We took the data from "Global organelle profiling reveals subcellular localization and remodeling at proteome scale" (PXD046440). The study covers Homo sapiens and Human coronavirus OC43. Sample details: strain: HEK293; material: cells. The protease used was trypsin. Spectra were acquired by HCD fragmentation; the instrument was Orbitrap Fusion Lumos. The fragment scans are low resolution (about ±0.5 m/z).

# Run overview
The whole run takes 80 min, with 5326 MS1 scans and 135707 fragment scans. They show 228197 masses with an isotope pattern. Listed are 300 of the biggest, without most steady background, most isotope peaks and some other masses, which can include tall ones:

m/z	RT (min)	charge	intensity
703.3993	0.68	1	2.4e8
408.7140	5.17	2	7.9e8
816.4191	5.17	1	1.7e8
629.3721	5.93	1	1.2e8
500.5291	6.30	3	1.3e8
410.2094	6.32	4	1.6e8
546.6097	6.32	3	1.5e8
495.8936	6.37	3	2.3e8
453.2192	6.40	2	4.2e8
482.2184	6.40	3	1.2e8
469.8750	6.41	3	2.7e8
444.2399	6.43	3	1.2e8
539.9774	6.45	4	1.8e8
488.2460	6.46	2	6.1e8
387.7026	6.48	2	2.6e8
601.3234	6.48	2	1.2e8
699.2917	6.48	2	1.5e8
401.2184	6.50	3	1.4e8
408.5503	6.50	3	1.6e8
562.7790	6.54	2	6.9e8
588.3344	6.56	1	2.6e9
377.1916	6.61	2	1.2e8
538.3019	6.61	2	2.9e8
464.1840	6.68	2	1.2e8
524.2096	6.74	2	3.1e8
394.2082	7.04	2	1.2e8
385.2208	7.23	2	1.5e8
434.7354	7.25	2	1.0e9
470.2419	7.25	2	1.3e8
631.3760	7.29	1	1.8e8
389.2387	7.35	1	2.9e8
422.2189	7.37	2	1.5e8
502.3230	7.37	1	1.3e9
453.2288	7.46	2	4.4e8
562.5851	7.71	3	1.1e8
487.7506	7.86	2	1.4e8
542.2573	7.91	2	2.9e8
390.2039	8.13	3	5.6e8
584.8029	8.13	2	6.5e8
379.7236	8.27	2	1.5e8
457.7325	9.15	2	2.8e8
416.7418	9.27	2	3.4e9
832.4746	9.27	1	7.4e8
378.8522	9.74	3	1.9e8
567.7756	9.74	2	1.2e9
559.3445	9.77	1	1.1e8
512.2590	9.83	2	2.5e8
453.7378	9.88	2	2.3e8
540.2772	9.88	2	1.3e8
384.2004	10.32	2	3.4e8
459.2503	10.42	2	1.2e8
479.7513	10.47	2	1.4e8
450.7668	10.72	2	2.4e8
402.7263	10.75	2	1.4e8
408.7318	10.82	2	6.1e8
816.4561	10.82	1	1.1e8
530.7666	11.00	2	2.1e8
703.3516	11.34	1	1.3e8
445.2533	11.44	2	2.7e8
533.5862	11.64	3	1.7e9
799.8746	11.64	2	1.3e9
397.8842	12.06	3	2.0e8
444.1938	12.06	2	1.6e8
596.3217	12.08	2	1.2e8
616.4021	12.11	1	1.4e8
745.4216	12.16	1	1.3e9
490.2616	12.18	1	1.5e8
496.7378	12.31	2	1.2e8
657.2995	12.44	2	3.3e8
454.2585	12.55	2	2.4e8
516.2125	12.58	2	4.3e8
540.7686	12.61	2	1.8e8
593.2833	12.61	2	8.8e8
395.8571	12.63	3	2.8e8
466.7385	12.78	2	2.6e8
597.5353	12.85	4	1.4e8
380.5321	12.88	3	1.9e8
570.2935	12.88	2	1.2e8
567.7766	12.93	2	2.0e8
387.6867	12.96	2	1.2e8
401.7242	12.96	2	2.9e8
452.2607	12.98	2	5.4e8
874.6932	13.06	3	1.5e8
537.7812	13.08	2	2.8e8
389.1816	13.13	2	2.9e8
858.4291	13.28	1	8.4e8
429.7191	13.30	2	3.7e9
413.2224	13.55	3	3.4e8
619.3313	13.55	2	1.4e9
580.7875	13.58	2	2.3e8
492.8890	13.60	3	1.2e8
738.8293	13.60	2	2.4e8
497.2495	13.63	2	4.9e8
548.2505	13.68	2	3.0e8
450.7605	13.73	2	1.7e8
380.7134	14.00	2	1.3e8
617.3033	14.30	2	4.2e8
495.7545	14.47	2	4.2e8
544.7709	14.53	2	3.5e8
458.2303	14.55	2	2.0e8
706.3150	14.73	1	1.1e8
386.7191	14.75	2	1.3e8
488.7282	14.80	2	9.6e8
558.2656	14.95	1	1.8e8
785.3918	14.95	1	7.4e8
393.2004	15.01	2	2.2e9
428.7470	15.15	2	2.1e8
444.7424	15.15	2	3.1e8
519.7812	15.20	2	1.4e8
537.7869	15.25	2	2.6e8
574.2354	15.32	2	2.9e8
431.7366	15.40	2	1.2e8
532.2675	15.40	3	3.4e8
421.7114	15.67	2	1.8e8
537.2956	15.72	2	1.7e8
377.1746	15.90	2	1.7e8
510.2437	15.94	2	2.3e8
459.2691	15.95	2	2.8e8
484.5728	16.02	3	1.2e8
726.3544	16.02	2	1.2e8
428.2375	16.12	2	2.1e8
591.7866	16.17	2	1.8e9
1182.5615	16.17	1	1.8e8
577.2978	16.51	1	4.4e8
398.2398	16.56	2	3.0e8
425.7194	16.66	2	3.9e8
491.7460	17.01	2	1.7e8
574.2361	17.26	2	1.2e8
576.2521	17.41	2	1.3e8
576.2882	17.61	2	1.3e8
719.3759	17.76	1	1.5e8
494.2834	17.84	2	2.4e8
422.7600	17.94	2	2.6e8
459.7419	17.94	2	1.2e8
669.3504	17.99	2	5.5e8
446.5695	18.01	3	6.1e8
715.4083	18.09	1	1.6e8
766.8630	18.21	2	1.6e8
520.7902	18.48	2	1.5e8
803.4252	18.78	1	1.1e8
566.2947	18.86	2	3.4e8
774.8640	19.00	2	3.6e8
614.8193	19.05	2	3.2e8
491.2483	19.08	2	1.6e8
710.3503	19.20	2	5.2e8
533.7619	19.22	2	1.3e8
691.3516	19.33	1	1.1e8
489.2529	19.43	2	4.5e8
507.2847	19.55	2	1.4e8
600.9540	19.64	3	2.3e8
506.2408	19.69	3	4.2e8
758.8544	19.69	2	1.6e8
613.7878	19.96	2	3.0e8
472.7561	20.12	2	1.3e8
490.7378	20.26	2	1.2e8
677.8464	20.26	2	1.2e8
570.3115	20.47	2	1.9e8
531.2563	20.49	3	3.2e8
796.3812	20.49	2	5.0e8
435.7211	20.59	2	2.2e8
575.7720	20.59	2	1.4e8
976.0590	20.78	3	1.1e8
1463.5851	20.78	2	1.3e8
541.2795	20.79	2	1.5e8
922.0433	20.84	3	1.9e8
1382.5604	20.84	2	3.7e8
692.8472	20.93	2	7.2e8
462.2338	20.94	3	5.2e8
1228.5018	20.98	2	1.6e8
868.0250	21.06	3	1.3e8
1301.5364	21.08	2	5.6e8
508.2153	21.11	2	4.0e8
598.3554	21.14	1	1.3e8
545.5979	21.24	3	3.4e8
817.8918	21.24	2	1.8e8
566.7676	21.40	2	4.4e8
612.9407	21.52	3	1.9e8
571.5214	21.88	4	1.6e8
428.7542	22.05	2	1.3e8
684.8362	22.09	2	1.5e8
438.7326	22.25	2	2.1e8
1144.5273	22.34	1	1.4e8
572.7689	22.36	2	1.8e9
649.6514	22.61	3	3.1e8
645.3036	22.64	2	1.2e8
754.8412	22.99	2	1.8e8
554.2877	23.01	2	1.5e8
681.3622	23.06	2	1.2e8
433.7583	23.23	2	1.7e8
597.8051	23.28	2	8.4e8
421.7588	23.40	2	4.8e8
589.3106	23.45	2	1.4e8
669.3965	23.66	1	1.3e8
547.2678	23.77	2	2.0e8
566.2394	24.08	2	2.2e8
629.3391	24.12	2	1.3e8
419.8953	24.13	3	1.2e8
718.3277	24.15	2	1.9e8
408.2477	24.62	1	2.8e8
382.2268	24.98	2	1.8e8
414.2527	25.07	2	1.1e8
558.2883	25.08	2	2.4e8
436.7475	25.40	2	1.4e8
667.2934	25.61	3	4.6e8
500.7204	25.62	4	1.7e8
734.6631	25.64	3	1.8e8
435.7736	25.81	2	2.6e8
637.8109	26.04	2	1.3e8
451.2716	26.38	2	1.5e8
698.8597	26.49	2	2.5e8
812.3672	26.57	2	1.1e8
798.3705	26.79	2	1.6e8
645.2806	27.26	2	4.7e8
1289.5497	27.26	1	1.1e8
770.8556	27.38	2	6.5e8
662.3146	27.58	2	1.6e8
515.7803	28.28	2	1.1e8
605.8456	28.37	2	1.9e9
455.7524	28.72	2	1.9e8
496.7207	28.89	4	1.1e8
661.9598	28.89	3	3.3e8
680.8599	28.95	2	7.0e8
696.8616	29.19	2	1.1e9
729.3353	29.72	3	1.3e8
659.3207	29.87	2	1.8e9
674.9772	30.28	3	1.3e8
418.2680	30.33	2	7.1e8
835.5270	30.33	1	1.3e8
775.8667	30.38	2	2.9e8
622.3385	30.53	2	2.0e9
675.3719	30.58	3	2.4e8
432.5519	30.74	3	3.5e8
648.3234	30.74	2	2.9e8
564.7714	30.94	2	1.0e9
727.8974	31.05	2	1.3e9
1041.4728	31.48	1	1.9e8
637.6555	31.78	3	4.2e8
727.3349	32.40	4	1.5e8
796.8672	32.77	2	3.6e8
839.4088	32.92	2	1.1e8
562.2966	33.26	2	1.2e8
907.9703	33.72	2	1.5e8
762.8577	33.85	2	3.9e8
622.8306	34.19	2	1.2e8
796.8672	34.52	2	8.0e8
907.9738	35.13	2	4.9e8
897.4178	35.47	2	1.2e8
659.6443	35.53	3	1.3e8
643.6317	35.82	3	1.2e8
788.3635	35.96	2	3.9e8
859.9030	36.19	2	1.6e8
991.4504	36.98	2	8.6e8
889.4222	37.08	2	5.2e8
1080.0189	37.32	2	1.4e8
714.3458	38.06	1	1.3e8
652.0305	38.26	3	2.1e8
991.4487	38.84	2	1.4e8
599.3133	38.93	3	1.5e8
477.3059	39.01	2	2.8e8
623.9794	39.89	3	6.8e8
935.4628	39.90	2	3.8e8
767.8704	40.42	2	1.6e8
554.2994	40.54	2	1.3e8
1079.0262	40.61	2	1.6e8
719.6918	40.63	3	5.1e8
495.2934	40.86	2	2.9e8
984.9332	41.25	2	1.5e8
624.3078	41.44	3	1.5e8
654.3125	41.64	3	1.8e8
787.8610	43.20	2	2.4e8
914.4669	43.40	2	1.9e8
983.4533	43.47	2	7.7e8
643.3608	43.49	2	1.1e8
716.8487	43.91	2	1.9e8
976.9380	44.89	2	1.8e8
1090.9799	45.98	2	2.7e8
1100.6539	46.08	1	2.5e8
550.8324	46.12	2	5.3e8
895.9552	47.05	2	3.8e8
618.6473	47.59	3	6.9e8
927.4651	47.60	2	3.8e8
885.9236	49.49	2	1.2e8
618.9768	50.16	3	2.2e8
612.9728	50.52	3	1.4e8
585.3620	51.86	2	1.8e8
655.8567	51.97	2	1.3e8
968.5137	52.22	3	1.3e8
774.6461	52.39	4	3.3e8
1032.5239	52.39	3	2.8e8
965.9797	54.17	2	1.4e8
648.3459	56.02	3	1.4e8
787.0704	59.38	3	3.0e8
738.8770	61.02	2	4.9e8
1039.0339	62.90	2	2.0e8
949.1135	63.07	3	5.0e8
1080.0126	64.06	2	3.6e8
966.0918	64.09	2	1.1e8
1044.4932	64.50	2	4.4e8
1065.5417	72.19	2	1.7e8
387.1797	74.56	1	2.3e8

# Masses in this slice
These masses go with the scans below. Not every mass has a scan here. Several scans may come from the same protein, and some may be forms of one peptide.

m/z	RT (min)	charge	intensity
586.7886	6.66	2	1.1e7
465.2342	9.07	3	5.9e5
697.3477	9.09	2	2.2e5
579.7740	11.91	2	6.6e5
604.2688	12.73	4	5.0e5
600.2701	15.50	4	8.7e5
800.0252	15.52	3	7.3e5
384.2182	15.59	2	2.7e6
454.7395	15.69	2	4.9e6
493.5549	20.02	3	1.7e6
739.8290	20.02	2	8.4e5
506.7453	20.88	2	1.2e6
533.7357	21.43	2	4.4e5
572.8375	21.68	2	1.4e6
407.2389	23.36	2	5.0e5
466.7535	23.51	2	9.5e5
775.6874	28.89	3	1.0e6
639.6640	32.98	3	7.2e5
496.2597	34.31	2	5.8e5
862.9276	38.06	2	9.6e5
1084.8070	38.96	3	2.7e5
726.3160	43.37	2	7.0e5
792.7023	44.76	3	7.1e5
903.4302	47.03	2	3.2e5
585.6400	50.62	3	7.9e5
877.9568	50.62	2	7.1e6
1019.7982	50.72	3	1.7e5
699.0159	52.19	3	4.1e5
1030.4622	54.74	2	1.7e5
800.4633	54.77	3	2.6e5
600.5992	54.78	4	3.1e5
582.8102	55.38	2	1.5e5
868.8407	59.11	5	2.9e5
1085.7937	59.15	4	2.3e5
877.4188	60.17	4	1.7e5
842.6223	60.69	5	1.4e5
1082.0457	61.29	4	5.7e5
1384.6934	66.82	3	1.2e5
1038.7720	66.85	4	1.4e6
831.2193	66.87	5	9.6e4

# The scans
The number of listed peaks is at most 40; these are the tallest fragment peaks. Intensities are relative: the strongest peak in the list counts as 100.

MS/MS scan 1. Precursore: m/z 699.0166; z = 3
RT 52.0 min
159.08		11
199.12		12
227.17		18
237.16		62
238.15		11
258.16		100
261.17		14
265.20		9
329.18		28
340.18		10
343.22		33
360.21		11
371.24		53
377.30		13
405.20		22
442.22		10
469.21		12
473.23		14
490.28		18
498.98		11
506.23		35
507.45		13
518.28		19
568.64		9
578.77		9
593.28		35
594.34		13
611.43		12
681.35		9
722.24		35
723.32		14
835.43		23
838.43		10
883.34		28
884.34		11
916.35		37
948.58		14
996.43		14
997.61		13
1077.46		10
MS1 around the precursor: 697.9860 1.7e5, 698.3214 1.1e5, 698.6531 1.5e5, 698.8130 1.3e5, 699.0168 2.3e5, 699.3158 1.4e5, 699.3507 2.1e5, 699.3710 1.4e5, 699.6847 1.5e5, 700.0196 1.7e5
Best match: TYPELEEGVELLESPPHR (prob. 0.90)
Annotated peaks:
m/z 237.16: a2
m/z 265.20: b2
m/z 360.21: y9 3+
m/z 473.23: b4-H2O
m/z 506.23: y4
m/z 578.77: y15 3+
m/z 593.28: y5
m/z 594.34: y5 isotope
m/z 722.24: y6
m/z 723.32: y6 isotope
m/z 835.43: y7
m/z 916.35: y16 2+
m/z 948.58: y8
m/z 1077.46: y9

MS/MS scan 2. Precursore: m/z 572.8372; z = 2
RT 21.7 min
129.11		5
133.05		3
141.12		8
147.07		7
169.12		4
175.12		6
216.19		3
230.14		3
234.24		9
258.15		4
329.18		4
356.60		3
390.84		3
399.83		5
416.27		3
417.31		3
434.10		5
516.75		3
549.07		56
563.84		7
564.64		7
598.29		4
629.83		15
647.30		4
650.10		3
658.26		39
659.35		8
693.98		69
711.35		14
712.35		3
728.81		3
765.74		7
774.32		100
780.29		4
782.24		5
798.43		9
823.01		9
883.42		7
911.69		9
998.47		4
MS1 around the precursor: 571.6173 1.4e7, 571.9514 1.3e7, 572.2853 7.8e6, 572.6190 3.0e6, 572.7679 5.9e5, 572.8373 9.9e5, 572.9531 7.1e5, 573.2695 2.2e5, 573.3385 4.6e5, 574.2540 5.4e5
Best match: REAQLLSLSK (prob. 0.99)
Annotated peaks:
m/z 147.07: y1
m/z 216.19: y2-H2O
m/z 234.24: y2
m/z 258.15: a2
m/z 416.27: y4-H2O
m/z 434.10: y4
m/z 563.84: precursor-H2O 2+
m/z 598.29: b5
m/z 711.35: b6
m/z 712.35: b6 isotope
m/z 780.29: b7-H2O
m/z 798.43: b7
m/z 883.42: a8
m/z 911.69: b8
m/z 998.47: b9

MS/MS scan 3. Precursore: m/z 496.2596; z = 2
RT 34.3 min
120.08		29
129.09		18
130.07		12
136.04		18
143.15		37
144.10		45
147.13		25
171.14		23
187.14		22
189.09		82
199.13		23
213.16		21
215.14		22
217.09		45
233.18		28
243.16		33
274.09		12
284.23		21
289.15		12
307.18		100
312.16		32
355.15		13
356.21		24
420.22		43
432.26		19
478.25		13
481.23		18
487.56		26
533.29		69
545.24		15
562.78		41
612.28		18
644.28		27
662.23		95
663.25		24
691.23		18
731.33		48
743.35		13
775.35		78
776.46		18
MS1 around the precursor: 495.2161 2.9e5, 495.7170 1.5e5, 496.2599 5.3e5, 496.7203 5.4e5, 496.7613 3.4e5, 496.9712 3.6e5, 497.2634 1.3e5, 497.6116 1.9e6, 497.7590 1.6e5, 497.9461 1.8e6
Best match: DTLELIC(+57.02)K (prob. 0.99)
Annotated peaks:
m/z 129.09: y1-H2O
m/z 147.13: y1
m/z 189.09: a2
m/z 199.13: b2-H2O
m/z 217.09: b2
m/z 289.15: y2-H2O
m/z 307.18: y2
m/z 312.16: b3-H2O
m/z 420.22: y3
m/z 533.29: y4
m/z 662.23: y5
m/z 663.25: y5 isotope
m/z 775.35: y6
m/z 776.46: y6 isotope

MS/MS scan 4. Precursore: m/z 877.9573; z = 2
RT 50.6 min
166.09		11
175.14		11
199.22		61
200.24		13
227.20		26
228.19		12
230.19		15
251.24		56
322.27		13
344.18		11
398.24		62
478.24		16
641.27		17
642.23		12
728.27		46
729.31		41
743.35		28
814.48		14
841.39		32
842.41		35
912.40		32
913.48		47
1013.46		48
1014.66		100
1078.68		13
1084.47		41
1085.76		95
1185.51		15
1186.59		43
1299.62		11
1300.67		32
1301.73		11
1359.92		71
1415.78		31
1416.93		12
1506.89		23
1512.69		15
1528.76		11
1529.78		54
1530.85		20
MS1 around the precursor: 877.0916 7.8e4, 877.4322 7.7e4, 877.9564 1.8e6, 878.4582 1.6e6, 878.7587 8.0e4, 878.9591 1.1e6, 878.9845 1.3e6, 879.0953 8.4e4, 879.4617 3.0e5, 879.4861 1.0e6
Best match: LINDNTATALSYGVFR (prob. 0.99)
Annotated peaks:
m/z 175.14: y1
m/z 199.22: a2
m/z 227.20: b2
m/z 322.27: y2
m/z 478.24: y4
m/z 641.27: y5
m/z 728.27: y6
m/z 841.39: y7
m/z 912.40: y8
m/z 1013.46: y9
m/z 1084.47: y10
m/z 1185.51: y11
m/z 1299.62: y12
m/z 1528.76: y14

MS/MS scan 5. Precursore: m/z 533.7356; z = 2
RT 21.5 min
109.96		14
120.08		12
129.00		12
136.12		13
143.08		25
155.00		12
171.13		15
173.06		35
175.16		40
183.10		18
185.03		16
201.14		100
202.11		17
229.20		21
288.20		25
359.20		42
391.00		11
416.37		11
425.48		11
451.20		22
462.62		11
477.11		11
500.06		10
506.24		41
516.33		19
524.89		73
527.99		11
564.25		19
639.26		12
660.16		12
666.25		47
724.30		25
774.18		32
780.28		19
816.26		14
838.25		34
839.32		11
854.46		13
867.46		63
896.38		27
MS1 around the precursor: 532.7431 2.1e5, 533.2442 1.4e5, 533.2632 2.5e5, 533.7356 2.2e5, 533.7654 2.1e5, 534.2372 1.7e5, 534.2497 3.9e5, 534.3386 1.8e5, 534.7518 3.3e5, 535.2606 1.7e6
Best match: DLNC(+57.02)LM(+15.99)ER (prob. 0.99)
Annotated peaks:
m/z 175.16: y1
m/z 201.14: a2
m/z 229.20: b2
m/z 451.20: y3
m/z 524.89: precursor-H2O 2+
m/z 564.25: y4
m/z 724.30: y5
m/z 838.25: y6
m/z 839.32: y6 isotope

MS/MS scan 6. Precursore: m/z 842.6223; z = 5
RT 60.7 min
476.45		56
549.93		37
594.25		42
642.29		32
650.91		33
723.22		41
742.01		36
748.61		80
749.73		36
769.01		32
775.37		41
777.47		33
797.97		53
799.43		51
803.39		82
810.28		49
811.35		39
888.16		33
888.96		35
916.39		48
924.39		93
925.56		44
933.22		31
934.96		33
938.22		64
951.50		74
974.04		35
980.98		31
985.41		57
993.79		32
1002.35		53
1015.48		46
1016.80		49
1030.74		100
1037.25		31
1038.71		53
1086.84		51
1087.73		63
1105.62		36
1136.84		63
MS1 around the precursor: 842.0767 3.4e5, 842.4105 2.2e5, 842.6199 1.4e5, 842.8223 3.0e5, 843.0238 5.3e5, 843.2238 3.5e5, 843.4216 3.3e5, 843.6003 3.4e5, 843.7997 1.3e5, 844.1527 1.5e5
Best match: unassigned

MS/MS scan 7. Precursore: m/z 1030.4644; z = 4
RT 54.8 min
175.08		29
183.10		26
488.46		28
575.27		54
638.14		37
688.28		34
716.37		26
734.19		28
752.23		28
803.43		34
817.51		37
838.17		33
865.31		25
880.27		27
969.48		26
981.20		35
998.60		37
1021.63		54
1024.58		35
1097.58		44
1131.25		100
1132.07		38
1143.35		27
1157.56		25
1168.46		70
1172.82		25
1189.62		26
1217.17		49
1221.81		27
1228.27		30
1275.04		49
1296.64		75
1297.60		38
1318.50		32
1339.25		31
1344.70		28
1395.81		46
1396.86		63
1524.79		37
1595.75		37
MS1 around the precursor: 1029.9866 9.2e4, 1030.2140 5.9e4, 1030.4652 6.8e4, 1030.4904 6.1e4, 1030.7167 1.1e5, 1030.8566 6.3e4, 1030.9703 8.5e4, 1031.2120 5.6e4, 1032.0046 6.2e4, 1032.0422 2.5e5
Best match: LTPLPEDNSM(+15.99)NVDQDGDPSDRMEVQEQEEDISSLIR selected as M+1 (prob. 0.40); else LTPLPEDNSM(+15.99)NVDQ(+0.98)DGDPSDRMEVQEQEEDISSLIR (prob. 0.20); else LTPLPEDNSM(+15.99)N(+0.98)VDQDGDPSDRMEVQEQEEDISSLIR (prob. 0.05); else LTPLPEDNSM(+15.99)NVDQDGDPSDRMEVQ(+0.98)EQEEDISSLIR (prob. 0.05); else another sequence or form (prob. 0.30)
Annotated peaks, assuming the first:
m/z 175.08: y1
m/z 575.27: y5
m/z 688.28: y6
m/z 803.43: y7
m/z 880.27: b8
m/z 1021.63: b19 2+
m/z 1131.25: y19 2+
m/z 1189.62: y10
m/z 1217.17: y21 2+
m/z 1275.04: y22 2+
m/z 1318.50: y11
m/z 1395.81: y24 2+

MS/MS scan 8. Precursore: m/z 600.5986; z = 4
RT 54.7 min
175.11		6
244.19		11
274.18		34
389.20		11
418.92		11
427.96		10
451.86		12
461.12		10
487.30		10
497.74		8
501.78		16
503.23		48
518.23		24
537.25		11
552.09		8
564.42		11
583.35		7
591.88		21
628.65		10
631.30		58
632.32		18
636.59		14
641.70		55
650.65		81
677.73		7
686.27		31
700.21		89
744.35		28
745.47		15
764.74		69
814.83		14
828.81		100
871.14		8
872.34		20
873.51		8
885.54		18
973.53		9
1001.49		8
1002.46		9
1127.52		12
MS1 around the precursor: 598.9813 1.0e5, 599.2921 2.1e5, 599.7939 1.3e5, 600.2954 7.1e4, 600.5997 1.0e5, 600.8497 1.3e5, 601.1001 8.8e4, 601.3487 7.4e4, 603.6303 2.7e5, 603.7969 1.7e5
Best match: RVLLPTRPAPPTVEQILEDVR (prob. 0.99)
Annotated peaks:
m/z 175.11: y1
m/z 274.18: y2
m/z 389.20: y3
m/z 418.92: b7 2+
m/z 503.23: b9 2+
m/z 518.23: y4
m/z 631.30: y5
m/z 632.32: y5 isotope
m/z 650.65: b12 2+
m/z 677.73: y18 3+
m/z 700.21: b13 2+
m/z 744.35: y6
m/z 745.47: y6 isotope
m/z 764.74: b14 2+
m/z 828.81: b15 2+
m/z 872.34: y7
m/z 873.51: y7 isotope
m/z 1001.49: y8

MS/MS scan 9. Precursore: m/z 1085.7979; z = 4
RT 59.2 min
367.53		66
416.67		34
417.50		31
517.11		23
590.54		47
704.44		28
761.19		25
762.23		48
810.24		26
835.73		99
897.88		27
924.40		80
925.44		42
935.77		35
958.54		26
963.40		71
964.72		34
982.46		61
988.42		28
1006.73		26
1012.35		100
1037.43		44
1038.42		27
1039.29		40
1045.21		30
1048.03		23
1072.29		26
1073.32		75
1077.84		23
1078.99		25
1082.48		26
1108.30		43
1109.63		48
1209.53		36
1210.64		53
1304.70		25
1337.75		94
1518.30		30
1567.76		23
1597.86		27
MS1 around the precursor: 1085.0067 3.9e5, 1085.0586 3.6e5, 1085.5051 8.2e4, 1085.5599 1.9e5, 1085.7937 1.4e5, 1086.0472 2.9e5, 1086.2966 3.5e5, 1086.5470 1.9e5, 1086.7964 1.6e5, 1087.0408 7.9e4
Best match: RAALPSHVVTM(+15.99)LDNFPTNLHPM(+15.99)SQLSAAVTALNSESNFAR (prob. 0.90)
Annotated peaks:
m/z 367.53: b7 2+
m/z 416.67: b8 2+
m/z 517.11: b10 2+
m/z 590.54: b11 2+
m/z 704.44: b13 2+
m/z 761.19: b14 2+
m/z 810.24: y7
m/z 897.88: b24 3+
m/z 924.40: y8
m/z 925.44: y8 isotope
m/z 1037.43: y9
m/z 1038.42: y9 isotope
m/z 1048.03: b19 2+
m/z 1108.30: y10
m/z 1209.53: y11

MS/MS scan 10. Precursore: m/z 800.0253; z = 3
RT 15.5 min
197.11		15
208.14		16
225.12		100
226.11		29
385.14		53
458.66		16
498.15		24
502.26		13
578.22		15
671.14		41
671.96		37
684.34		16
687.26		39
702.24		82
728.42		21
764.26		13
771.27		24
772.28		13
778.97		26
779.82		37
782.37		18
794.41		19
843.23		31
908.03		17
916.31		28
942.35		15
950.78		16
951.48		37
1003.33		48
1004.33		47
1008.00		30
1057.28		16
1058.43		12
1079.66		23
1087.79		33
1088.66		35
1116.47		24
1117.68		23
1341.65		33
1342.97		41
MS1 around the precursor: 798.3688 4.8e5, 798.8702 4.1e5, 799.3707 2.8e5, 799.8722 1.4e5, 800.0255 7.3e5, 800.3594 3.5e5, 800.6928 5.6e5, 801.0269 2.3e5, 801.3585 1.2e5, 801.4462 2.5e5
Best match: SHC(+57.02)LSEGATNPQISHSNSMQGR (prob. 0.99)
Annotated peaks:
m/z 197.11: a2
m/z 225.12: b2
m/z 385.14: b3
m/z 458.66: y8 2+
m/z 498.15: b4
m/z 502.26: y9 2+
m/z 578.22: y5
m/z 671.14: y12 2+
m/z 728.42: y13 2+
m/z 771.27: b7
m/z 772.28: b7 isotope
m/z 778.97: y14 2+
m/z 794.41: precursor-H2O 3+
m/z 843.23: y16 2+
m/z 916.31: y8
m/z 942.35: y18-NH3 2+ or y18-H2O 2+
m/z 950.78: y18 2+
m/z 1003.33: y9
m/z 1057.28: b10
m/z 1058.43: b10 isotope
m/z 1087.79: y20 2+
m/z 1116.47: y10
m/z 1341.65: y12

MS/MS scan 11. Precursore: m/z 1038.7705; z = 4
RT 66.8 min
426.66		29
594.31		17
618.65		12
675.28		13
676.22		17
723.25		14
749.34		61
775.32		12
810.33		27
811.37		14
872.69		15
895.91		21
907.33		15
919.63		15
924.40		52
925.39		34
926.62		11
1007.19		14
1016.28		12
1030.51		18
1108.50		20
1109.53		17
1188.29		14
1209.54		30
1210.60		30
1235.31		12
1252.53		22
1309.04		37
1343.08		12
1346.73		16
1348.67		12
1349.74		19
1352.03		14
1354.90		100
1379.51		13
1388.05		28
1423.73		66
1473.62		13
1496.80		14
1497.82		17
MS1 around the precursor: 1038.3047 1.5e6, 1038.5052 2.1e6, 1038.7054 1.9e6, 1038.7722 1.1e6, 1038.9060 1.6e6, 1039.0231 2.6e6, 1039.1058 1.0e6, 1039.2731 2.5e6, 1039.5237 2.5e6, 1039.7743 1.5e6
Compared with scan 9, this peptide measures about 188.11 Da lighter. Shared peaks include scan 9's y7, y8, y10 and y11.
Best match: AALPSHVVTMLDNFPTNLHPMSQLSAAVTALNSESNFAR (prob. 0.90)
Annotated peaks:
m/z 594.31: y5
m/z 618.65: b12 2+
m/z 675.28: b13 2+
m/z 676.22: b7
m/z 723.25: y6
m/z 749.34: b14 2+
m/z 775.32: b8
m/z 810.33: y7
m/z 811.37: y7 isotope
m/z 872.69: b24 3+
m/z 907.33: y8-NH3
m/z 924.40: y8
m/z 925.39: y8 isotope
m/z 1030.51: b19 2+
m/z 1108.50: y10
m/z 1109.53: y10 isotope
m/z 1209.54: y11
m/z 1349.74: b13
m/z 1352.03: b25 2+
m/z 1496.80: b14

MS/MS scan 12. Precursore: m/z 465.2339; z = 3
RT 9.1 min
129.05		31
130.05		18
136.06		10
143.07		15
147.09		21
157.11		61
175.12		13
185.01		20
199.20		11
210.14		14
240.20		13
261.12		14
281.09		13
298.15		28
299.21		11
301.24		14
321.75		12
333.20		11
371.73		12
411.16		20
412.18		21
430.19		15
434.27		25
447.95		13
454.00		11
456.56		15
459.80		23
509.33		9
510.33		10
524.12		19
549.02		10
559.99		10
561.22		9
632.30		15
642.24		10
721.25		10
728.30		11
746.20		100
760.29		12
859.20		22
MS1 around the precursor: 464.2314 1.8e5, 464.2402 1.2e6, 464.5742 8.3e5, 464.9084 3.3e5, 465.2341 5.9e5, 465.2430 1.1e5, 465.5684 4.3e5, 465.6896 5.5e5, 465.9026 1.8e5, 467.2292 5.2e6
Best match: C(+57.02)HLLVEHETQK (prob. 0.99)
Annotated peaks:
m/z 129.05: y1-H2O
m/z 147.09: y1
m/z 298.15: b2
m/z 321.75: y5 2+
m/z 411.16: b3
m/z 412.18: y10 3+
m/z 524.12: b4
m/z 549.02: y9 2+
m/z 642.24: y5

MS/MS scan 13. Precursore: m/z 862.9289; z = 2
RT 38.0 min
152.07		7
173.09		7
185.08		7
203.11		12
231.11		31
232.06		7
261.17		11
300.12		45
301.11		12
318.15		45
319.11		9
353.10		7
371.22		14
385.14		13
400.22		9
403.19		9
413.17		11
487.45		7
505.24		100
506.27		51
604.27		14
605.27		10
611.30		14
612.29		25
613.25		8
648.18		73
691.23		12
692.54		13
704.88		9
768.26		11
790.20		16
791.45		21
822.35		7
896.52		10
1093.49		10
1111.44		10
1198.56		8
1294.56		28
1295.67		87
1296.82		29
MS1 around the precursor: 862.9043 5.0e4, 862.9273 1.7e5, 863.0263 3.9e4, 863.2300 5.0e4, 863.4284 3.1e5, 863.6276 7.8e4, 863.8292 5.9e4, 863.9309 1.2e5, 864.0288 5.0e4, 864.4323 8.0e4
Best match: TESLPSSQQYVPFGGK (prob. 0.90)
Annotated peaks:
m/z 203.11: a2
m/z 231.11: b2
m/z 261.17: y3
m/z 300.12: b3-H2O
m/z 318.15: b3
m/z 403.19: a4
m/z 413.17: b4-H2O
m/z 487.45: y5-H2O
m/z 505.24: y5
m/z 604.27: y6
m/z 648.18: y12 2+
m/z 1093.49: y10-NH3 or a10
m/z 1294.56: y12

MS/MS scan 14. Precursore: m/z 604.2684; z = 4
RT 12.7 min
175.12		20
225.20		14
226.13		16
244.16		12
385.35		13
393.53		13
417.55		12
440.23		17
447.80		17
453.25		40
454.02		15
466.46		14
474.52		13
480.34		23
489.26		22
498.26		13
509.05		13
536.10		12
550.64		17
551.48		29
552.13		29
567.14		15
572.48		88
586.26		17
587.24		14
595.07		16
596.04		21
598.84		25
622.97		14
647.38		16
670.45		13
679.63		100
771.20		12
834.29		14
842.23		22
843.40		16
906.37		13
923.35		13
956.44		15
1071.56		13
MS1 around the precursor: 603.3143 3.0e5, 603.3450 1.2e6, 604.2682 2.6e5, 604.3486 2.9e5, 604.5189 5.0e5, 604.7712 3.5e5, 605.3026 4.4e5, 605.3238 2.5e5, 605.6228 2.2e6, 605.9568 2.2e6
Compared with scan 10, the neutral mass is about 15.99 Da heavier. Shared peaks include that scan's b2, b4 and b7. Moved by the same mass, divided by the ion's charge: that scan's y12 2+ to 679.63.
Best match: SHC(+57.02)LSEGATNPQISHSNSM(+15.99)QGR (prob. 0.90)
Annotated peaks:
m/z 175.12: y1
m/z 225.20: b2
m/z 453.25: y12 3+
m/z 489.26: y4-H2O
m/z 498.26: b4
m/z 567.14: b5-H2O or y10 2+
m/z 670.45: y12-H2O 2+
m/z 679.63: y12 2+
m/z 771.20: b7

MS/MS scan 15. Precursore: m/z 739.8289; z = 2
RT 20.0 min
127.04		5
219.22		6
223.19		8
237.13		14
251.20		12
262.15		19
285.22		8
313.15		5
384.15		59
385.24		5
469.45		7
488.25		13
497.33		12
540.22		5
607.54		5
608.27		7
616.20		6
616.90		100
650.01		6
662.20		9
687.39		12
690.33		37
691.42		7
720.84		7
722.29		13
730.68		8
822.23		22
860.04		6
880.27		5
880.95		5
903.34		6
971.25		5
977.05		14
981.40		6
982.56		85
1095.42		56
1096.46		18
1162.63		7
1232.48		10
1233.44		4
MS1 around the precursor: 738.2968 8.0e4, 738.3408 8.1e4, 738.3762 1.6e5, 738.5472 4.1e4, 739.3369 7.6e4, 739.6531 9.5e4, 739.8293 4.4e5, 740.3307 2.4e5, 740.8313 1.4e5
Best match: VFHLC(+57.02)C(+57.02)SSPESR (prob. 0.99)
Annotated peaks:
m/z 219.22: a2
m/z 262.15: y2
m/z 384.15: b3
m/z 385.24: b3 isotope
m/z 488.25: y4
m/z 497.33: b4
m/z 616.90: y10 2+
m/z 662.20: y6
m/z 690.33: y11 2+
m/z 730.68: precursor-H2O 2+
m/z 822.23: y7
m/z 982.56: y8
m/z 1095.42: y9
m/z 1096.46: y9 isotope
m/z 1232.48: y10
m/z 1233.44: y10 isotope

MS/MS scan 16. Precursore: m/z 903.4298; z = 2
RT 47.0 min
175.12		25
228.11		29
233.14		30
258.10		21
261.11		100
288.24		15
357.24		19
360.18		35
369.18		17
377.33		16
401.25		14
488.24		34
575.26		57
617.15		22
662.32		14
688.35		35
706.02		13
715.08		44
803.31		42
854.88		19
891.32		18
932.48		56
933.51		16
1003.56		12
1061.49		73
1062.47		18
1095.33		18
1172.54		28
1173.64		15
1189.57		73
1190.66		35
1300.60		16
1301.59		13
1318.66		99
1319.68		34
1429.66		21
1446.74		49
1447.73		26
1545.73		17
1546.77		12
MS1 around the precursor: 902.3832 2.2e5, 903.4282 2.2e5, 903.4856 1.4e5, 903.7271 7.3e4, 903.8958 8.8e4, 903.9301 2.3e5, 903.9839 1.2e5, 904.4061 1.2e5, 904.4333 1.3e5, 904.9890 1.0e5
Best match: MEVQEQEEDISSLIR (prob. 0.99)
Annotated peaks:
m/z 175.12: y1
m/z 233.14: a2
m/z 261.11: b2
m/z 288.24: y2
m/z 360.18: b3
m/z 401.25: y3
m/z 488.24: y4 or b4
m/z 575.26: y5
m/z 617.15: b5
m/z 688.35: y6
m/z 803.31: y7
m/z 932.48: y8
m/z 933.51: y8 isotope
m/z 1003.56: b8
m/z 1061.49: y9
m/z 1062.47: y9 isotope
m/z 1172.54: y10-NH3
m/z 1173.64: y10-NH3 isotope
m/z 1189.57: y10
m/z 1190.66: y10 isotope
m/z 1300.60: b11-H2O or y11-H2O
m/z 1318.66: y11
m/z 1319.68: y11 isotope
m/z 1429.66: y12-NH3
m/z 1446.74: y12
m/z 1447.73: y12 isotope
m/z 1545.73: y13
m/z 1546.77: y13 isotope

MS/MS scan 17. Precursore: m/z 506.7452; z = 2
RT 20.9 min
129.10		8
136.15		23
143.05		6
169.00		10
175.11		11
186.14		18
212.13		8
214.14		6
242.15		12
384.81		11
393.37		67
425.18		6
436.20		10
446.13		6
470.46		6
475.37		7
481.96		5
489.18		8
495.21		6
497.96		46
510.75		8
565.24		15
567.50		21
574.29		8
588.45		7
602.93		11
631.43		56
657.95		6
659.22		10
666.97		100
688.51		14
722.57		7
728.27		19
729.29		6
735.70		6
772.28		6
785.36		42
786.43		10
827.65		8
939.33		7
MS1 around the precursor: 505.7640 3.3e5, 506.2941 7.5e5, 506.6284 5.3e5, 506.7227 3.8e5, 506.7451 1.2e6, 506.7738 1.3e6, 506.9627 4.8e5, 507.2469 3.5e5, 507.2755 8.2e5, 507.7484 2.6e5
Best match: QGVYENFR (prob. 0.99)
Annotated peaks:
m/z 136.15: Imm-Y
m/z 169.00: b2-NH3
m/z 175.11: y1
m/z 186.14: b2
m/z 436.20: y3
m/z 497.96: precursor-H2O 2+
m/z 565.24: y4
m/z 728.27: y5
m/z 729.29: y5 isotope

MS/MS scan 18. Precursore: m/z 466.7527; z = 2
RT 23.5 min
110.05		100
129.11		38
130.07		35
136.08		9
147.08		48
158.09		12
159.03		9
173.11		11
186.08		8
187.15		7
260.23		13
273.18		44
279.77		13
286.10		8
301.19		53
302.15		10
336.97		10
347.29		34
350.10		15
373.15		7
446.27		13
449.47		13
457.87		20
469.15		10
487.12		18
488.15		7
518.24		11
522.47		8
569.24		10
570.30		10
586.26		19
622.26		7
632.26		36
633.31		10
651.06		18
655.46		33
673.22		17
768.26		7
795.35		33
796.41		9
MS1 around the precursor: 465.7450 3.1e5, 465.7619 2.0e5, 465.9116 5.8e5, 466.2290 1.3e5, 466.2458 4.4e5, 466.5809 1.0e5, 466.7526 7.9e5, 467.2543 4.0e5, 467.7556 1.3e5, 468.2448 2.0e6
Best match: HYWVSLK (prob. 0.99)
Annotated peaks:
m/z 129.11: y1-H2O
m/z 136.08: Imm-Y
m/z 147.08: y1
m/z 260.23: y2
m/z 273.18: a2
m/z 301.19: b2
m/z 347.29: y3
m/z 446.27: y4
m/z 457.87: precursor-H2O 2+
m/z 469.15: b3-H2O
m/z 487.12: b3
m/z 488.15: b3 isotope
m/z 586.26: b4
m/z 632.26: y5
m/z 633.31: y5 isotope
m/z 673.22: b5
m/z 768.26: b6-H2O
m/z 795.35: y6
m/z 796.41: y6 isotope

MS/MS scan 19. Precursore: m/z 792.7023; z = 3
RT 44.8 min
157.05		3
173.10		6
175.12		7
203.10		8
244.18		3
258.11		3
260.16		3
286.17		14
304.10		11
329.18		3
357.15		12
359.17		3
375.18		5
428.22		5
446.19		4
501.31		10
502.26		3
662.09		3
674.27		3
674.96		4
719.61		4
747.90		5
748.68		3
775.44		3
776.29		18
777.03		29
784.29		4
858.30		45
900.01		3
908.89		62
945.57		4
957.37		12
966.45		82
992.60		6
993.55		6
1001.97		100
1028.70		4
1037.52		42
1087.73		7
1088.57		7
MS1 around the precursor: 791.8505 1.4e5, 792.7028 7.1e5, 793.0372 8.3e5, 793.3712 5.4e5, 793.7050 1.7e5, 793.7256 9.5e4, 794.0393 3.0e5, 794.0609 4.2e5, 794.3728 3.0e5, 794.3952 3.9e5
Best match: SDTAADTYGFSLSSVEEDGIRR (prob. 0.99)
Annotated peaks:
m/z 203.10: b2
m/z 286.17: b3-H2O
m/z 304.10: b3
m/z 357.15: b4-H2O
m/z 375.18: b4
m/z 428.22: b5-H2O
m/z 446.19: b5
m/z 501.31: y4
m/z 502.26: y4 isotope
m/z 674.27: y12 2+
m/z 747.90: y13 2+
m/z 776.29: y14 2+
m/z 858.30: y15 2+
m/z 908.89: y16 2+
m/z 966.45: y17 2+
m/z 992.60: y18-H2O 2+
m/z 1001.97: y18 2+
m/z 1087.73: y20 2+

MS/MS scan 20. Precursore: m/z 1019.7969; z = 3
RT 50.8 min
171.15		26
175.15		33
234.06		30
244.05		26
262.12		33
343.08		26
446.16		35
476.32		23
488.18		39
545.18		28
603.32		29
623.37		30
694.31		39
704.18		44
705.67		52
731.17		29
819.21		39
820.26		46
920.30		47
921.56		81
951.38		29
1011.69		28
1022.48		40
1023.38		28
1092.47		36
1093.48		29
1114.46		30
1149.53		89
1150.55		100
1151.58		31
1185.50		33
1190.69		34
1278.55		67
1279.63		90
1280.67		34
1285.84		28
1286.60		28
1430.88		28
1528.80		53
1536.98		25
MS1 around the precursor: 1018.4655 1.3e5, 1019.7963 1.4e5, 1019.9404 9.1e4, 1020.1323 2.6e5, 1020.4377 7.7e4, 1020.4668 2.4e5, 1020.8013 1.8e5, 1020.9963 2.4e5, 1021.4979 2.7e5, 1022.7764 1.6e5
Best match: TTQDVNAGEGSEFADSGIEGATTDTDLLSR (prob. 0.90)
Annotated peaks:
m/z 175.15: y1
m/z 244.05: y2-H2O
m/z 262.12: y2
m/z 446.16: b4
m/z 488.18: y4
m/z 545.18: b5
m/z 603.32: y5
m/z 704.18: y6
m/z 819.21: y7
m/z 920.30: y8
m/z 1092.47: y10
m/z 1093.48: y10 isotope
m/z 1149.53: y11
m/z 1278.55: y12
m/z 1285.84: b26 2+

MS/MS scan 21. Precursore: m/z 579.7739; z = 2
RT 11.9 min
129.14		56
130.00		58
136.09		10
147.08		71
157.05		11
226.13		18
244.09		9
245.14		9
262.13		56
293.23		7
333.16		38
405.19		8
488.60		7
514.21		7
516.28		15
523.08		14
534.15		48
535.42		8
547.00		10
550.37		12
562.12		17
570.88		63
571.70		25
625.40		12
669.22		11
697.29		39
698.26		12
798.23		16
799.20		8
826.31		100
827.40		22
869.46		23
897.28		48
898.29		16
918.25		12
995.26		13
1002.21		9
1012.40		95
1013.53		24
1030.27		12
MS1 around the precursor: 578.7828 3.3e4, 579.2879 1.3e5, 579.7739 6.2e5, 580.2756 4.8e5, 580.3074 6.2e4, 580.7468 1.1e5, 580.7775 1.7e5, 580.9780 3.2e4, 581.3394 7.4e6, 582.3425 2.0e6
Best match: RTFEYEADK (prob. 0.98)
Annotated peaks:
m/z 129.14: a1
m/z 136.09: Imm-Y
m/z 147.08: y1
m/z 244.09: y2-H2O
m/z 245.14: y2-NH3
m/z 262.13: y2
m/z 333.16: y3
m/z 405.19: b3
m/z 516.28: b4-H2O
m/z 534.15: b4
m/z 570.88: precursor-H2O 2+
m/z 625.40: y5
m/z 697.29: b5
m/z 698.26: b5 isotope
m/z 826.31: b6
m/z 827.40: b6 isotope
m/z 897.28: b7
m/z 898.29: b7 isotope
m/z 1012.40: b8
m/z 1013.53: b8 isotope

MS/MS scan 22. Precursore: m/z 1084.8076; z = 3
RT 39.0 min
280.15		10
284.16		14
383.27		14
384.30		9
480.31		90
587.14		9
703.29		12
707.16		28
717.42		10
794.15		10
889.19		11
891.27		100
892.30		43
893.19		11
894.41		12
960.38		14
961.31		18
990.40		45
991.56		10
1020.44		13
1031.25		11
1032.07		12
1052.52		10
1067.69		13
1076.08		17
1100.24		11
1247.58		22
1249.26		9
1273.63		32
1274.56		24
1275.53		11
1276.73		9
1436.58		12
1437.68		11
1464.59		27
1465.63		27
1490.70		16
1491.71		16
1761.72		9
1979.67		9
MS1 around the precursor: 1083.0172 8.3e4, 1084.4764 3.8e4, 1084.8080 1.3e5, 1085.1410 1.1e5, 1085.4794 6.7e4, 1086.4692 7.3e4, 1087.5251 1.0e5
Best match: REGSGSEWAASEGC(+57.02)PSLGC(+57.02)PSVVPSPC(+57.02)SSEK selected as M+1 (prob. 0.90)
Annotated peaks:
m/z 703.29: b7
m/z 707.16: y6
m/z 717.42: y13 2+
m/z 794.15: y7
m/z 889.19: b8
m/z 891.27: y8
m/z 892.30: y8 isotope
m/z 894.41: y17 2+
m/z 960.38: b9
m/z 990.40: y9
m/z 991.56: y9 isotope
m/z 1031.25: b10
m/z 1067.69: y20 2+
m/z 1247.58: b12
m/z 1273.63: y12
m/z 1274.56: y12 isotope
m/z 1464.59: b14
m/z 1465.63: b14 isotope
m/z 1490.70: y14
m/z 1491.71: y14 isotope
m/z 1761.72: b17

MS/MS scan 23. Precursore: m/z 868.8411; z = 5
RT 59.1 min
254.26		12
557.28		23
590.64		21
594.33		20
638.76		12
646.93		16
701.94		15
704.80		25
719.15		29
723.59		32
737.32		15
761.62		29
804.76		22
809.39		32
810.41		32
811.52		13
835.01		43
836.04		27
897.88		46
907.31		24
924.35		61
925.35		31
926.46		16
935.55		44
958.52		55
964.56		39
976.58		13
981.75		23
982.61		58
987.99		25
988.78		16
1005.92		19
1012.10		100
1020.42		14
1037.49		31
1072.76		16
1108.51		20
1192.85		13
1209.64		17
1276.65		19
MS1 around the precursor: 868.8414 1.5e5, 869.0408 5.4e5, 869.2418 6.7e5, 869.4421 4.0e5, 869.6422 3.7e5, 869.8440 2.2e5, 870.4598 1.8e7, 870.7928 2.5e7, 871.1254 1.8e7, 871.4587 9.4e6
Same neutral mass as scan 9, at another charge and at about the same time. Shared peaks include scan 9's b11 2+, b14 2+, b24 3+, y7, y8, y9, y10 and y11.
Best match: RAALPSHVVTM(+15.99)LDNFPTNLHPM(+15.99)SQLSAAVTALNSESNFAR (prob. 0.90)
Annotated peaks:
m/z 254.26: y4 2+
m/z 590.64: b11 2+
m/z 594.33: y5
m/z 646.93: b12 2+
m/z 761.62: b14 2+
m/z 810.41: y7
m/z 811.52: y7 isotope
m/z 835.01: b15 2+
m/z 897.88: b24 3+
m/z 907.31: y8-NH3
m/z 924.35: y8
m/z 925.35: y8 isotope
m/z 935.55: b25 3+
m/z 964.56: b26 3+
m/z 987.99: b27 3+
m/z 1020.42: y9-NH3
m/z 1037.49: y9
m/z 1108.51: y10
m/z 1209.64: y11

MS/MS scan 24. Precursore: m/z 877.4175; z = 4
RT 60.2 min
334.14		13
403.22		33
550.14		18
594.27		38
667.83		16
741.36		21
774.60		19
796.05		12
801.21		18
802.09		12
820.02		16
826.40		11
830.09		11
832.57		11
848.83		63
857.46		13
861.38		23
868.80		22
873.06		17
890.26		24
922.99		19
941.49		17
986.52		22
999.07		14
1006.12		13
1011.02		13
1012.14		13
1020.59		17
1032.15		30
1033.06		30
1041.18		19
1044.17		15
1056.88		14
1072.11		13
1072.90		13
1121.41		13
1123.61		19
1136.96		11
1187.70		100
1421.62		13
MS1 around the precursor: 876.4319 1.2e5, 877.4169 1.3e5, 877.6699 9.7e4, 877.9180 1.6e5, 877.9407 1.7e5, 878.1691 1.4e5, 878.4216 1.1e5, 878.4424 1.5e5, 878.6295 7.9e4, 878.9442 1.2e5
Best match: DPTVHDDVLELEM(+15.99)DELNRHEC(+57.02)MAPLTALVK (prob. 0.85); else DPTVHDDVLELEMDELNRHEC(+57.02)M(+15.99)APLTALVK (prob. 0.05)
Annotated peaks, assuming the first:
m/z 550.14: b5
m/z 741.36: y7
m/z 861.38: b8-H2O
m/z 868.80: b15-H2O 2+ or y15-NH3 2+
m/z 873.06: precursor-H2O 4+
m/z 922.99: b23 3+
m/z 941.49: y16 2+
m/z 986.52: y25 3+
m/z 999.07: y17 2+
m/z 1032.15: y26 3+
m/z 1121.41: b10
m/z 1136.96: y19 2+
m/z 1421.62: y24 2+

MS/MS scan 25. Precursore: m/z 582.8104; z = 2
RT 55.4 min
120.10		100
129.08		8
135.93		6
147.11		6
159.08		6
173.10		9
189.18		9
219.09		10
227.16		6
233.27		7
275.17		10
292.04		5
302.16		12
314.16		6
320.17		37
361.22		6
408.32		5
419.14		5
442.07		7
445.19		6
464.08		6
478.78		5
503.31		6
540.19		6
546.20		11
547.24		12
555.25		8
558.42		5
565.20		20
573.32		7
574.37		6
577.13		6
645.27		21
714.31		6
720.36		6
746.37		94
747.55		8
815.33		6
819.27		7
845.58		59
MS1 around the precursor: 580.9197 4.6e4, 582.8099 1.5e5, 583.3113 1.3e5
Best match: FVVDGVEVSIT (prob. 0.98)
Annotated peaks:
m/z 219.09: a2
m/z 233.27: y2
m/z 302.16: y3-H2O
m/z 320.17: y3
m/z 419.14: y4
m/z 746.37: b7
m/z 747.55: b7 isotope
m/z 845.58: b8

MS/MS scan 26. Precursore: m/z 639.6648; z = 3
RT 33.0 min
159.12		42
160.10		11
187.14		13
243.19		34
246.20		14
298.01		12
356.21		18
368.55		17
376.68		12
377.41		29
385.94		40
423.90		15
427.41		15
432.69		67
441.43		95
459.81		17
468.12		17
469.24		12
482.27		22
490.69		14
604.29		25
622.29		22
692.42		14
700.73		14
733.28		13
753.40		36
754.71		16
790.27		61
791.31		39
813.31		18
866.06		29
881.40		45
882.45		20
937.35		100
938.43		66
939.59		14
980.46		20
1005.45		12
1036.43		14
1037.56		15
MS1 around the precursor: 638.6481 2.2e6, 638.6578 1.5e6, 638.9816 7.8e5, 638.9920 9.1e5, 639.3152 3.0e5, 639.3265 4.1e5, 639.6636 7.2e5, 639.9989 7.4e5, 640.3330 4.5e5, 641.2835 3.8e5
Best match: QGRPSINQVFGEGTEAVK (prob. 0.99)
Annotated peaks:
m/z 159.12: y3 2+
m/z 246.20: y2
m/z 377.41: b7 2+
m/z 441.43: b8 2+
m/z 490.69: b9 2+
m/z 604.29: y6
m/z 622.29: b6-NH3
m/z 733.28: y7
m/z 753.40: b7
m/z 790.27: y8
m/z 791.31: y8 isotope
m/z 881.40: b8
m/z 882.45: b8 isotope
m/z 937.35: y9
m/z 938.43: y9 isotope
m/z 980.46: b9
m/z 1036.43: y10

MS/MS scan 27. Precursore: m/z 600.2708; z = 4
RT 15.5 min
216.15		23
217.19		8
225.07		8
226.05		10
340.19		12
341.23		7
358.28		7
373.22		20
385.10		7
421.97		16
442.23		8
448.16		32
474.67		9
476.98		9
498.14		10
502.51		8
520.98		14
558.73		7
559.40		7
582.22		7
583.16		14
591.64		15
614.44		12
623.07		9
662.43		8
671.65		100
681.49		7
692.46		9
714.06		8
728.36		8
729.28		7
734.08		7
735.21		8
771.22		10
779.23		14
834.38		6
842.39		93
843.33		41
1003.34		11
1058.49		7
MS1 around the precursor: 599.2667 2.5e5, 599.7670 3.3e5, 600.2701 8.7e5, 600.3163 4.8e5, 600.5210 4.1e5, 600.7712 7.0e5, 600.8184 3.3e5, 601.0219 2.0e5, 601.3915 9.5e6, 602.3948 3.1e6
The same neutral mass as scan 10, in a different charge state and at about the same time. Recurring here: scan 10's b2, b3, b4, b7, y9 and y13 2+.
Best match: SHC(+57.02)LSEGATNPQISHSNSMQGR (prob. 0.99)
Annotated peaks:
m/z 225.07: b2
m/z 385.10: b3
m/z 448.16: y12 3+
m/z 498.14: b4
m/z 558.73: y10 2+
m/z 623.07: y11 2+
m/z 662.43: y12-H2O 2+
m/z 671.65: y12 2+
m/z 728.36: y13 2+
m/z 771.22: b7
m/z 779.23: y7
m/z 842.39: b8
m/z 843.33: b8 isotope
m/z 1003.34: y9

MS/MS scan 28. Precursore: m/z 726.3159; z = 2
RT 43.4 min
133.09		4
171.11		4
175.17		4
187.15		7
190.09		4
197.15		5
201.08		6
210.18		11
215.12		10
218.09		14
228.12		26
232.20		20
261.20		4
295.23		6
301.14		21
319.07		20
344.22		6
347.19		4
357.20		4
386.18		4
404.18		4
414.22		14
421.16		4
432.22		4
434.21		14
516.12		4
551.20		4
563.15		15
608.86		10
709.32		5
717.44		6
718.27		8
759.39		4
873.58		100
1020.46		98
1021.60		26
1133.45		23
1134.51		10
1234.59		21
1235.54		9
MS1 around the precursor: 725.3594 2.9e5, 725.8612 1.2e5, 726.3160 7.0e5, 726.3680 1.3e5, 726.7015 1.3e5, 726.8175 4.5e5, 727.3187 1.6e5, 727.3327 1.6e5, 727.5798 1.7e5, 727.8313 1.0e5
Best match: GC(+57.02)TLFFYESDGR (prob. 0.99)
Annotated peaks:
m/z 175.17: y1
m/z 190.09: a2
m/z 201.08: b2-NH3
m/z 215.12: y2-NH3
m/z 218.09: b2
m/z 232.20: y2
m/z 301.14: b3-H2O
m/z 319.07: b3
m/z 347.19: y3
m/z 404.18: a4
m/z 414.22: b4-H2O
m/z 432.22: b4
m/z 434.21: y4
m/z 551.20: a5
m/z 563.15: y5
m/z 608.86: y10-H2O 2+
m/z 717.44: precursor-H2O 2+
m/z 873.58: y7
m/z 1020.46: y8
m/z 1021.60: y8 isotope
m/z 1133.45: y9
m/z 1134.51: y9 isotope
m/z 1234.59: y10
m/z 1235.54: y10 isotope

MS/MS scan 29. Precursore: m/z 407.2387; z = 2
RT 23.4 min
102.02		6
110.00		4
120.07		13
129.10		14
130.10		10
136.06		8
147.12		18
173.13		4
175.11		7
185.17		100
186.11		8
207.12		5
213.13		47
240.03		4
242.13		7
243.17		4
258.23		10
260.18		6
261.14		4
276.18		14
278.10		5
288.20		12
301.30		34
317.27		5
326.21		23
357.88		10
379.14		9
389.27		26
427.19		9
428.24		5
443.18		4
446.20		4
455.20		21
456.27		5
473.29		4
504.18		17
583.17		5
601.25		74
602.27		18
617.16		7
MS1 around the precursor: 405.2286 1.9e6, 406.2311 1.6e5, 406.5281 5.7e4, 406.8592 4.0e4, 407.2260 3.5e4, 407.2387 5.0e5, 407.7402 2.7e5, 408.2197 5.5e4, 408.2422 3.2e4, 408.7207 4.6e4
Best match: LVPDLEK (prob. 0.98)
Annotated peaks:
m/z 129.10: y1-H2O
m/z 147.12: y1
m/z 185.17: a2
m/z 213.13: b2
m/z 258.23: y2-H2O
m/z 276.18: y2
m/z 301.30: y5 2+
m/z 389.27: y3
m/z 504.18: y4
m/z 601.25: y5
m/z 602.27: y5 isotope

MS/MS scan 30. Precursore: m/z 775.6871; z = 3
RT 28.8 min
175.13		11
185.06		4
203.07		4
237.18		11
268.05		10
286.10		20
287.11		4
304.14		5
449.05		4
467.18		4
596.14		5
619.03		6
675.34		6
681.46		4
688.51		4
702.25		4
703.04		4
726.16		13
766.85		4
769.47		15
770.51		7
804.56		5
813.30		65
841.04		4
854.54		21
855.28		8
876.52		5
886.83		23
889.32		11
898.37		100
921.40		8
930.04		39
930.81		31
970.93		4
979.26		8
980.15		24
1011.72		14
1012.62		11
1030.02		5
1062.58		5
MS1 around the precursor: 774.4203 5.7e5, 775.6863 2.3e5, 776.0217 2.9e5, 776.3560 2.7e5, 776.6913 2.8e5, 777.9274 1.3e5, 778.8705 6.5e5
Best match: no reliable match

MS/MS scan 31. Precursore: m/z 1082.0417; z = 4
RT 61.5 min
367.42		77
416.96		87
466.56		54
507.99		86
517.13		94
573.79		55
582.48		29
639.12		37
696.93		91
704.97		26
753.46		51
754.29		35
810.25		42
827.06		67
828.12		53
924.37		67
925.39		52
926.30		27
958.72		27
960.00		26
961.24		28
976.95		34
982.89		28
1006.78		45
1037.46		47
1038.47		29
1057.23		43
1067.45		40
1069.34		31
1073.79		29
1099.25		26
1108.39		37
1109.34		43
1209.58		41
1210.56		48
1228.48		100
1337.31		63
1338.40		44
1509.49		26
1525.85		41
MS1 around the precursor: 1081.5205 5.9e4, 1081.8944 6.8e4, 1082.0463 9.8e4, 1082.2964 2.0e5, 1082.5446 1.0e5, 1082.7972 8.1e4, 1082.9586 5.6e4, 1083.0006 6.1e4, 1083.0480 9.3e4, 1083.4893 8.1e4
Best match: RAALPSHVVTMLDNFPTNLHPM(+15.99)SQLSAAVTALN(+0.98)SESNFAR (prob. 0.40); else RAALPSHVVTMLDNFPTNLHPM(+15.99)SQ(+0.98)LSAAVTALNSESNFAR (prob. 0.15); else RAALPSHVVTMLDNFPTN(+0.98)LHPM(+15.99)SQLSAAVTALNSESNFAR (prob. 0.10); else RAALPSHVVTMLDNFPTNLHPM(+15.99)SQLSAAVTALNSESN(+0.98)FAR (prob. 0.05); else another sequence or form (prob. 0.30)
Annotated peaks, assuming the first:
m/z 367.42: b7 2+
m/z 416.96: b8 2+
m/z 466.56: b9 2+
m/z 517.13: b10 2+
m/z 582.48: b11 2+
m/z 639.12: b12 2+
m/z 753.46: b14 2+
m/z 810.25: y7
m/z 827.06: b15 2+
m/z 958.72: b26 3+
m/z 982.89: b18 2+ or b27 3+
m/z 1099.25: b20-H2O 2+
m/z 1108.39: b20 2+
m/z 1109.34: y10
m/z 1210.56: y11
m/z 1337.31: y25 2+

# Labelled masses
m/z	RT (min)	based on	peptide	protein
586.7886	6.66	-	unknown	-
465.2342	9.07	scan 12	C(+57.02)HLLVEHETQK	STK10 (or a close relative)
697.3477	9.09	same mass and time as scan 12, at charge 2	C(+57.02)HLLVEHETQK	STK10 (or a close relative)
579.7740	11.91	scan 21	RTFEYEADK	DENND2B
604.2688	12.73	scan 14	SHC(+57.02)LSEGATNPQISHSNSM(+15.99)QGR	TIAM1
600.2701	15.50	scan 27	SHC(+57.02)LSEGATNPQISHSNSMQGR	TIAM1
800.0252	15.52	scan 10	SHC(+57.02)LSEGATNPQISHSNSMQGR	TIAM1
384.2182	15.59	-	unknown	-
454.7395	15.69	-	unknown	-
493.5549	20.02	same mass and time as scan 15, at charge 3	VFHLC(+57.02)C(+57.02)SSPESR	TIAM1
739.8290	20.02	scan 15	VFHLC(+57.02)C(+57.02)SSPESR	TIAM1
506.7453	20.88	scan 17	QGVYENFR	TIAM1
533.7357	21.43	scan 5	DLNC(+57.02)LM(+15.99)ER	TIAM1
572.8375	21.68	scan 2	REAQLLSLSK	TMF1
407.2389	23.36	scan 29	LVPDLEK	TIAM1 (or a close relative)
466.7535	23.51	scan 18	HYWVSLK	TIAM1
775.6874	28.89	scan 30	unknown	-
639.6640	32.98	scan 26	QGRPSINQVFGEGTEAVK	TIAM1
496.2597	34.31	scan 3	DTLELIC(+57.02)K	TIAM1
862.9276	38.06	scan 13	TESLPSSQQYVPFGGK	TIAM1
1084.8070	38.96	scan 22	REGSGSEWAASEGC(+57.02)PSLGC(+57.02)PSVVPSPC(+57.02)SSEK selected as M+1	DENND2B
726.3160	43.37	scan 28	GC(+57.02)TLFFYESDGR	TIAM1
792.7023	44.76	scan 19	SDTAADTYGFSLSSVEEDGIRR	TIAM1
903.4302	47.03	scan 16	MEVQEQEEDISSLIR	PRKDC
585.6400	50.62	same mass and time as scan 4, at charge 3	LINDNTATALSYGVFR	HYOU1
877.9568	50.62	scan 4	LINDNTATALSYGVFR	HYOU1
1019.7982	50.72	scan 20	TTQDVNAGEGSEFADSGIEGATTDTDLLSR	TIAM1
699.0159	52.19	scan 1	TYPELEEGVELLESPPHR	TIAM1
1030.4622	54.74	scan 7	LTPLPEDNSM(+15.99)NVDQDGDPSDRMEVQEQEEDISSLIR selected as M+1 (only a guess)	PRKDC, if the peptide is right
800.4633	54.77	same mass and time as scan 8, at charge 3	RVLLPTRPAPPTVEQILEDVR	C19orf25
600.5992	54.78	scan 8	RVLLPTRPAPPTVEQILEDVR	C19orf25
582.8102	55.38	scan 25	FVVDGVEVSIT	STK10
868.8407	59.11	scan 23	RAALPSHVVTM(+15.99)LDNFPTNLHPM(+15.99)SQLSAAVTALNSESNFAR	CS
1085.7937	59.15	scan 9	RAALPSHVVTM(+15.99)LDNFPTNLHPM(+15.99)SQLSAAVTALNSESNFAR	CS
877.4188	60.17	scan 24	DPTVHDDVLELEM(+15.99)DELNRHEC(+57.02)MAPLTALVK (site uncertain)	PRKDC
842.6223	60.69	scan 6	unknown	-
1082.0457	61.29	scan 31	RAALPSHVVTMLDNFPTNLHPM(+15.99)SQLSAAVTALN(+0.98)SESNFAR (only a guess)	CS, if the peptide is right
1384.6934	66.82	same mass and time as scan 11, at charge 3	AALPSHVVTMLDNFPTNLHPMSQLSAAVTALNSESNFAR	CS
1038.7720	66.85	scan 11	AALPSHVVTMLDNFPTNLHPMSQLSAAVTALNSESNFAR	CS
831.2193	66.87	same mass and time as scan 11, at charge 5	AALPSHVVTMLDNFPTNLHPMSQLSAAVTALNSESNFAR	CS

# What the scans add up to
- Scans 1, 3, 5, 10, 13, 14, 15, 17, 18, 19, 20, 26, 27, 28 and 29: 13 peptides of Rho guanine nucleotide exchange factor TIAM1 (TIAM1, Q13009). These scans cover residues 294-315, 319-348, 381-388, 464-482, 707-724, 789-796, 851-872, 926-943, 1058-1065, 1108-1114, 1372-1383 and 1405-1420 of its 1591 residues. 1 of the peptides could also come from a close relative.
- Scans 9, 11 and 23: 2 peptides of Citrate synthase, mitochondrial (CS, O75390). These scans cover residues 144-183 of its 466 residues. Scan 31 may belong here too.
- Scans 12 and 25: 2 peptides of Serine/threonine-protein kinase 10 (STK10, O94804). These scans cover residues 533-543 and 888-898 of its 968 residues. 1 of the peptides could also come from a close relative.
- Scans 16 and 24: 2 peptides of DNA-dependent protein kinase catalytic subunit (PRKDC, P78527). These scans cover residues 2073-2102 and 3218-3232 of its 4128 residues. Scan 7 may belong here too.
- Scans 21 and 22: 2 peptides of DENN domain-containing protein 2B (DENND2B, P78524). These scans cover residues 188-218 and 392-400 of its 1137 residues.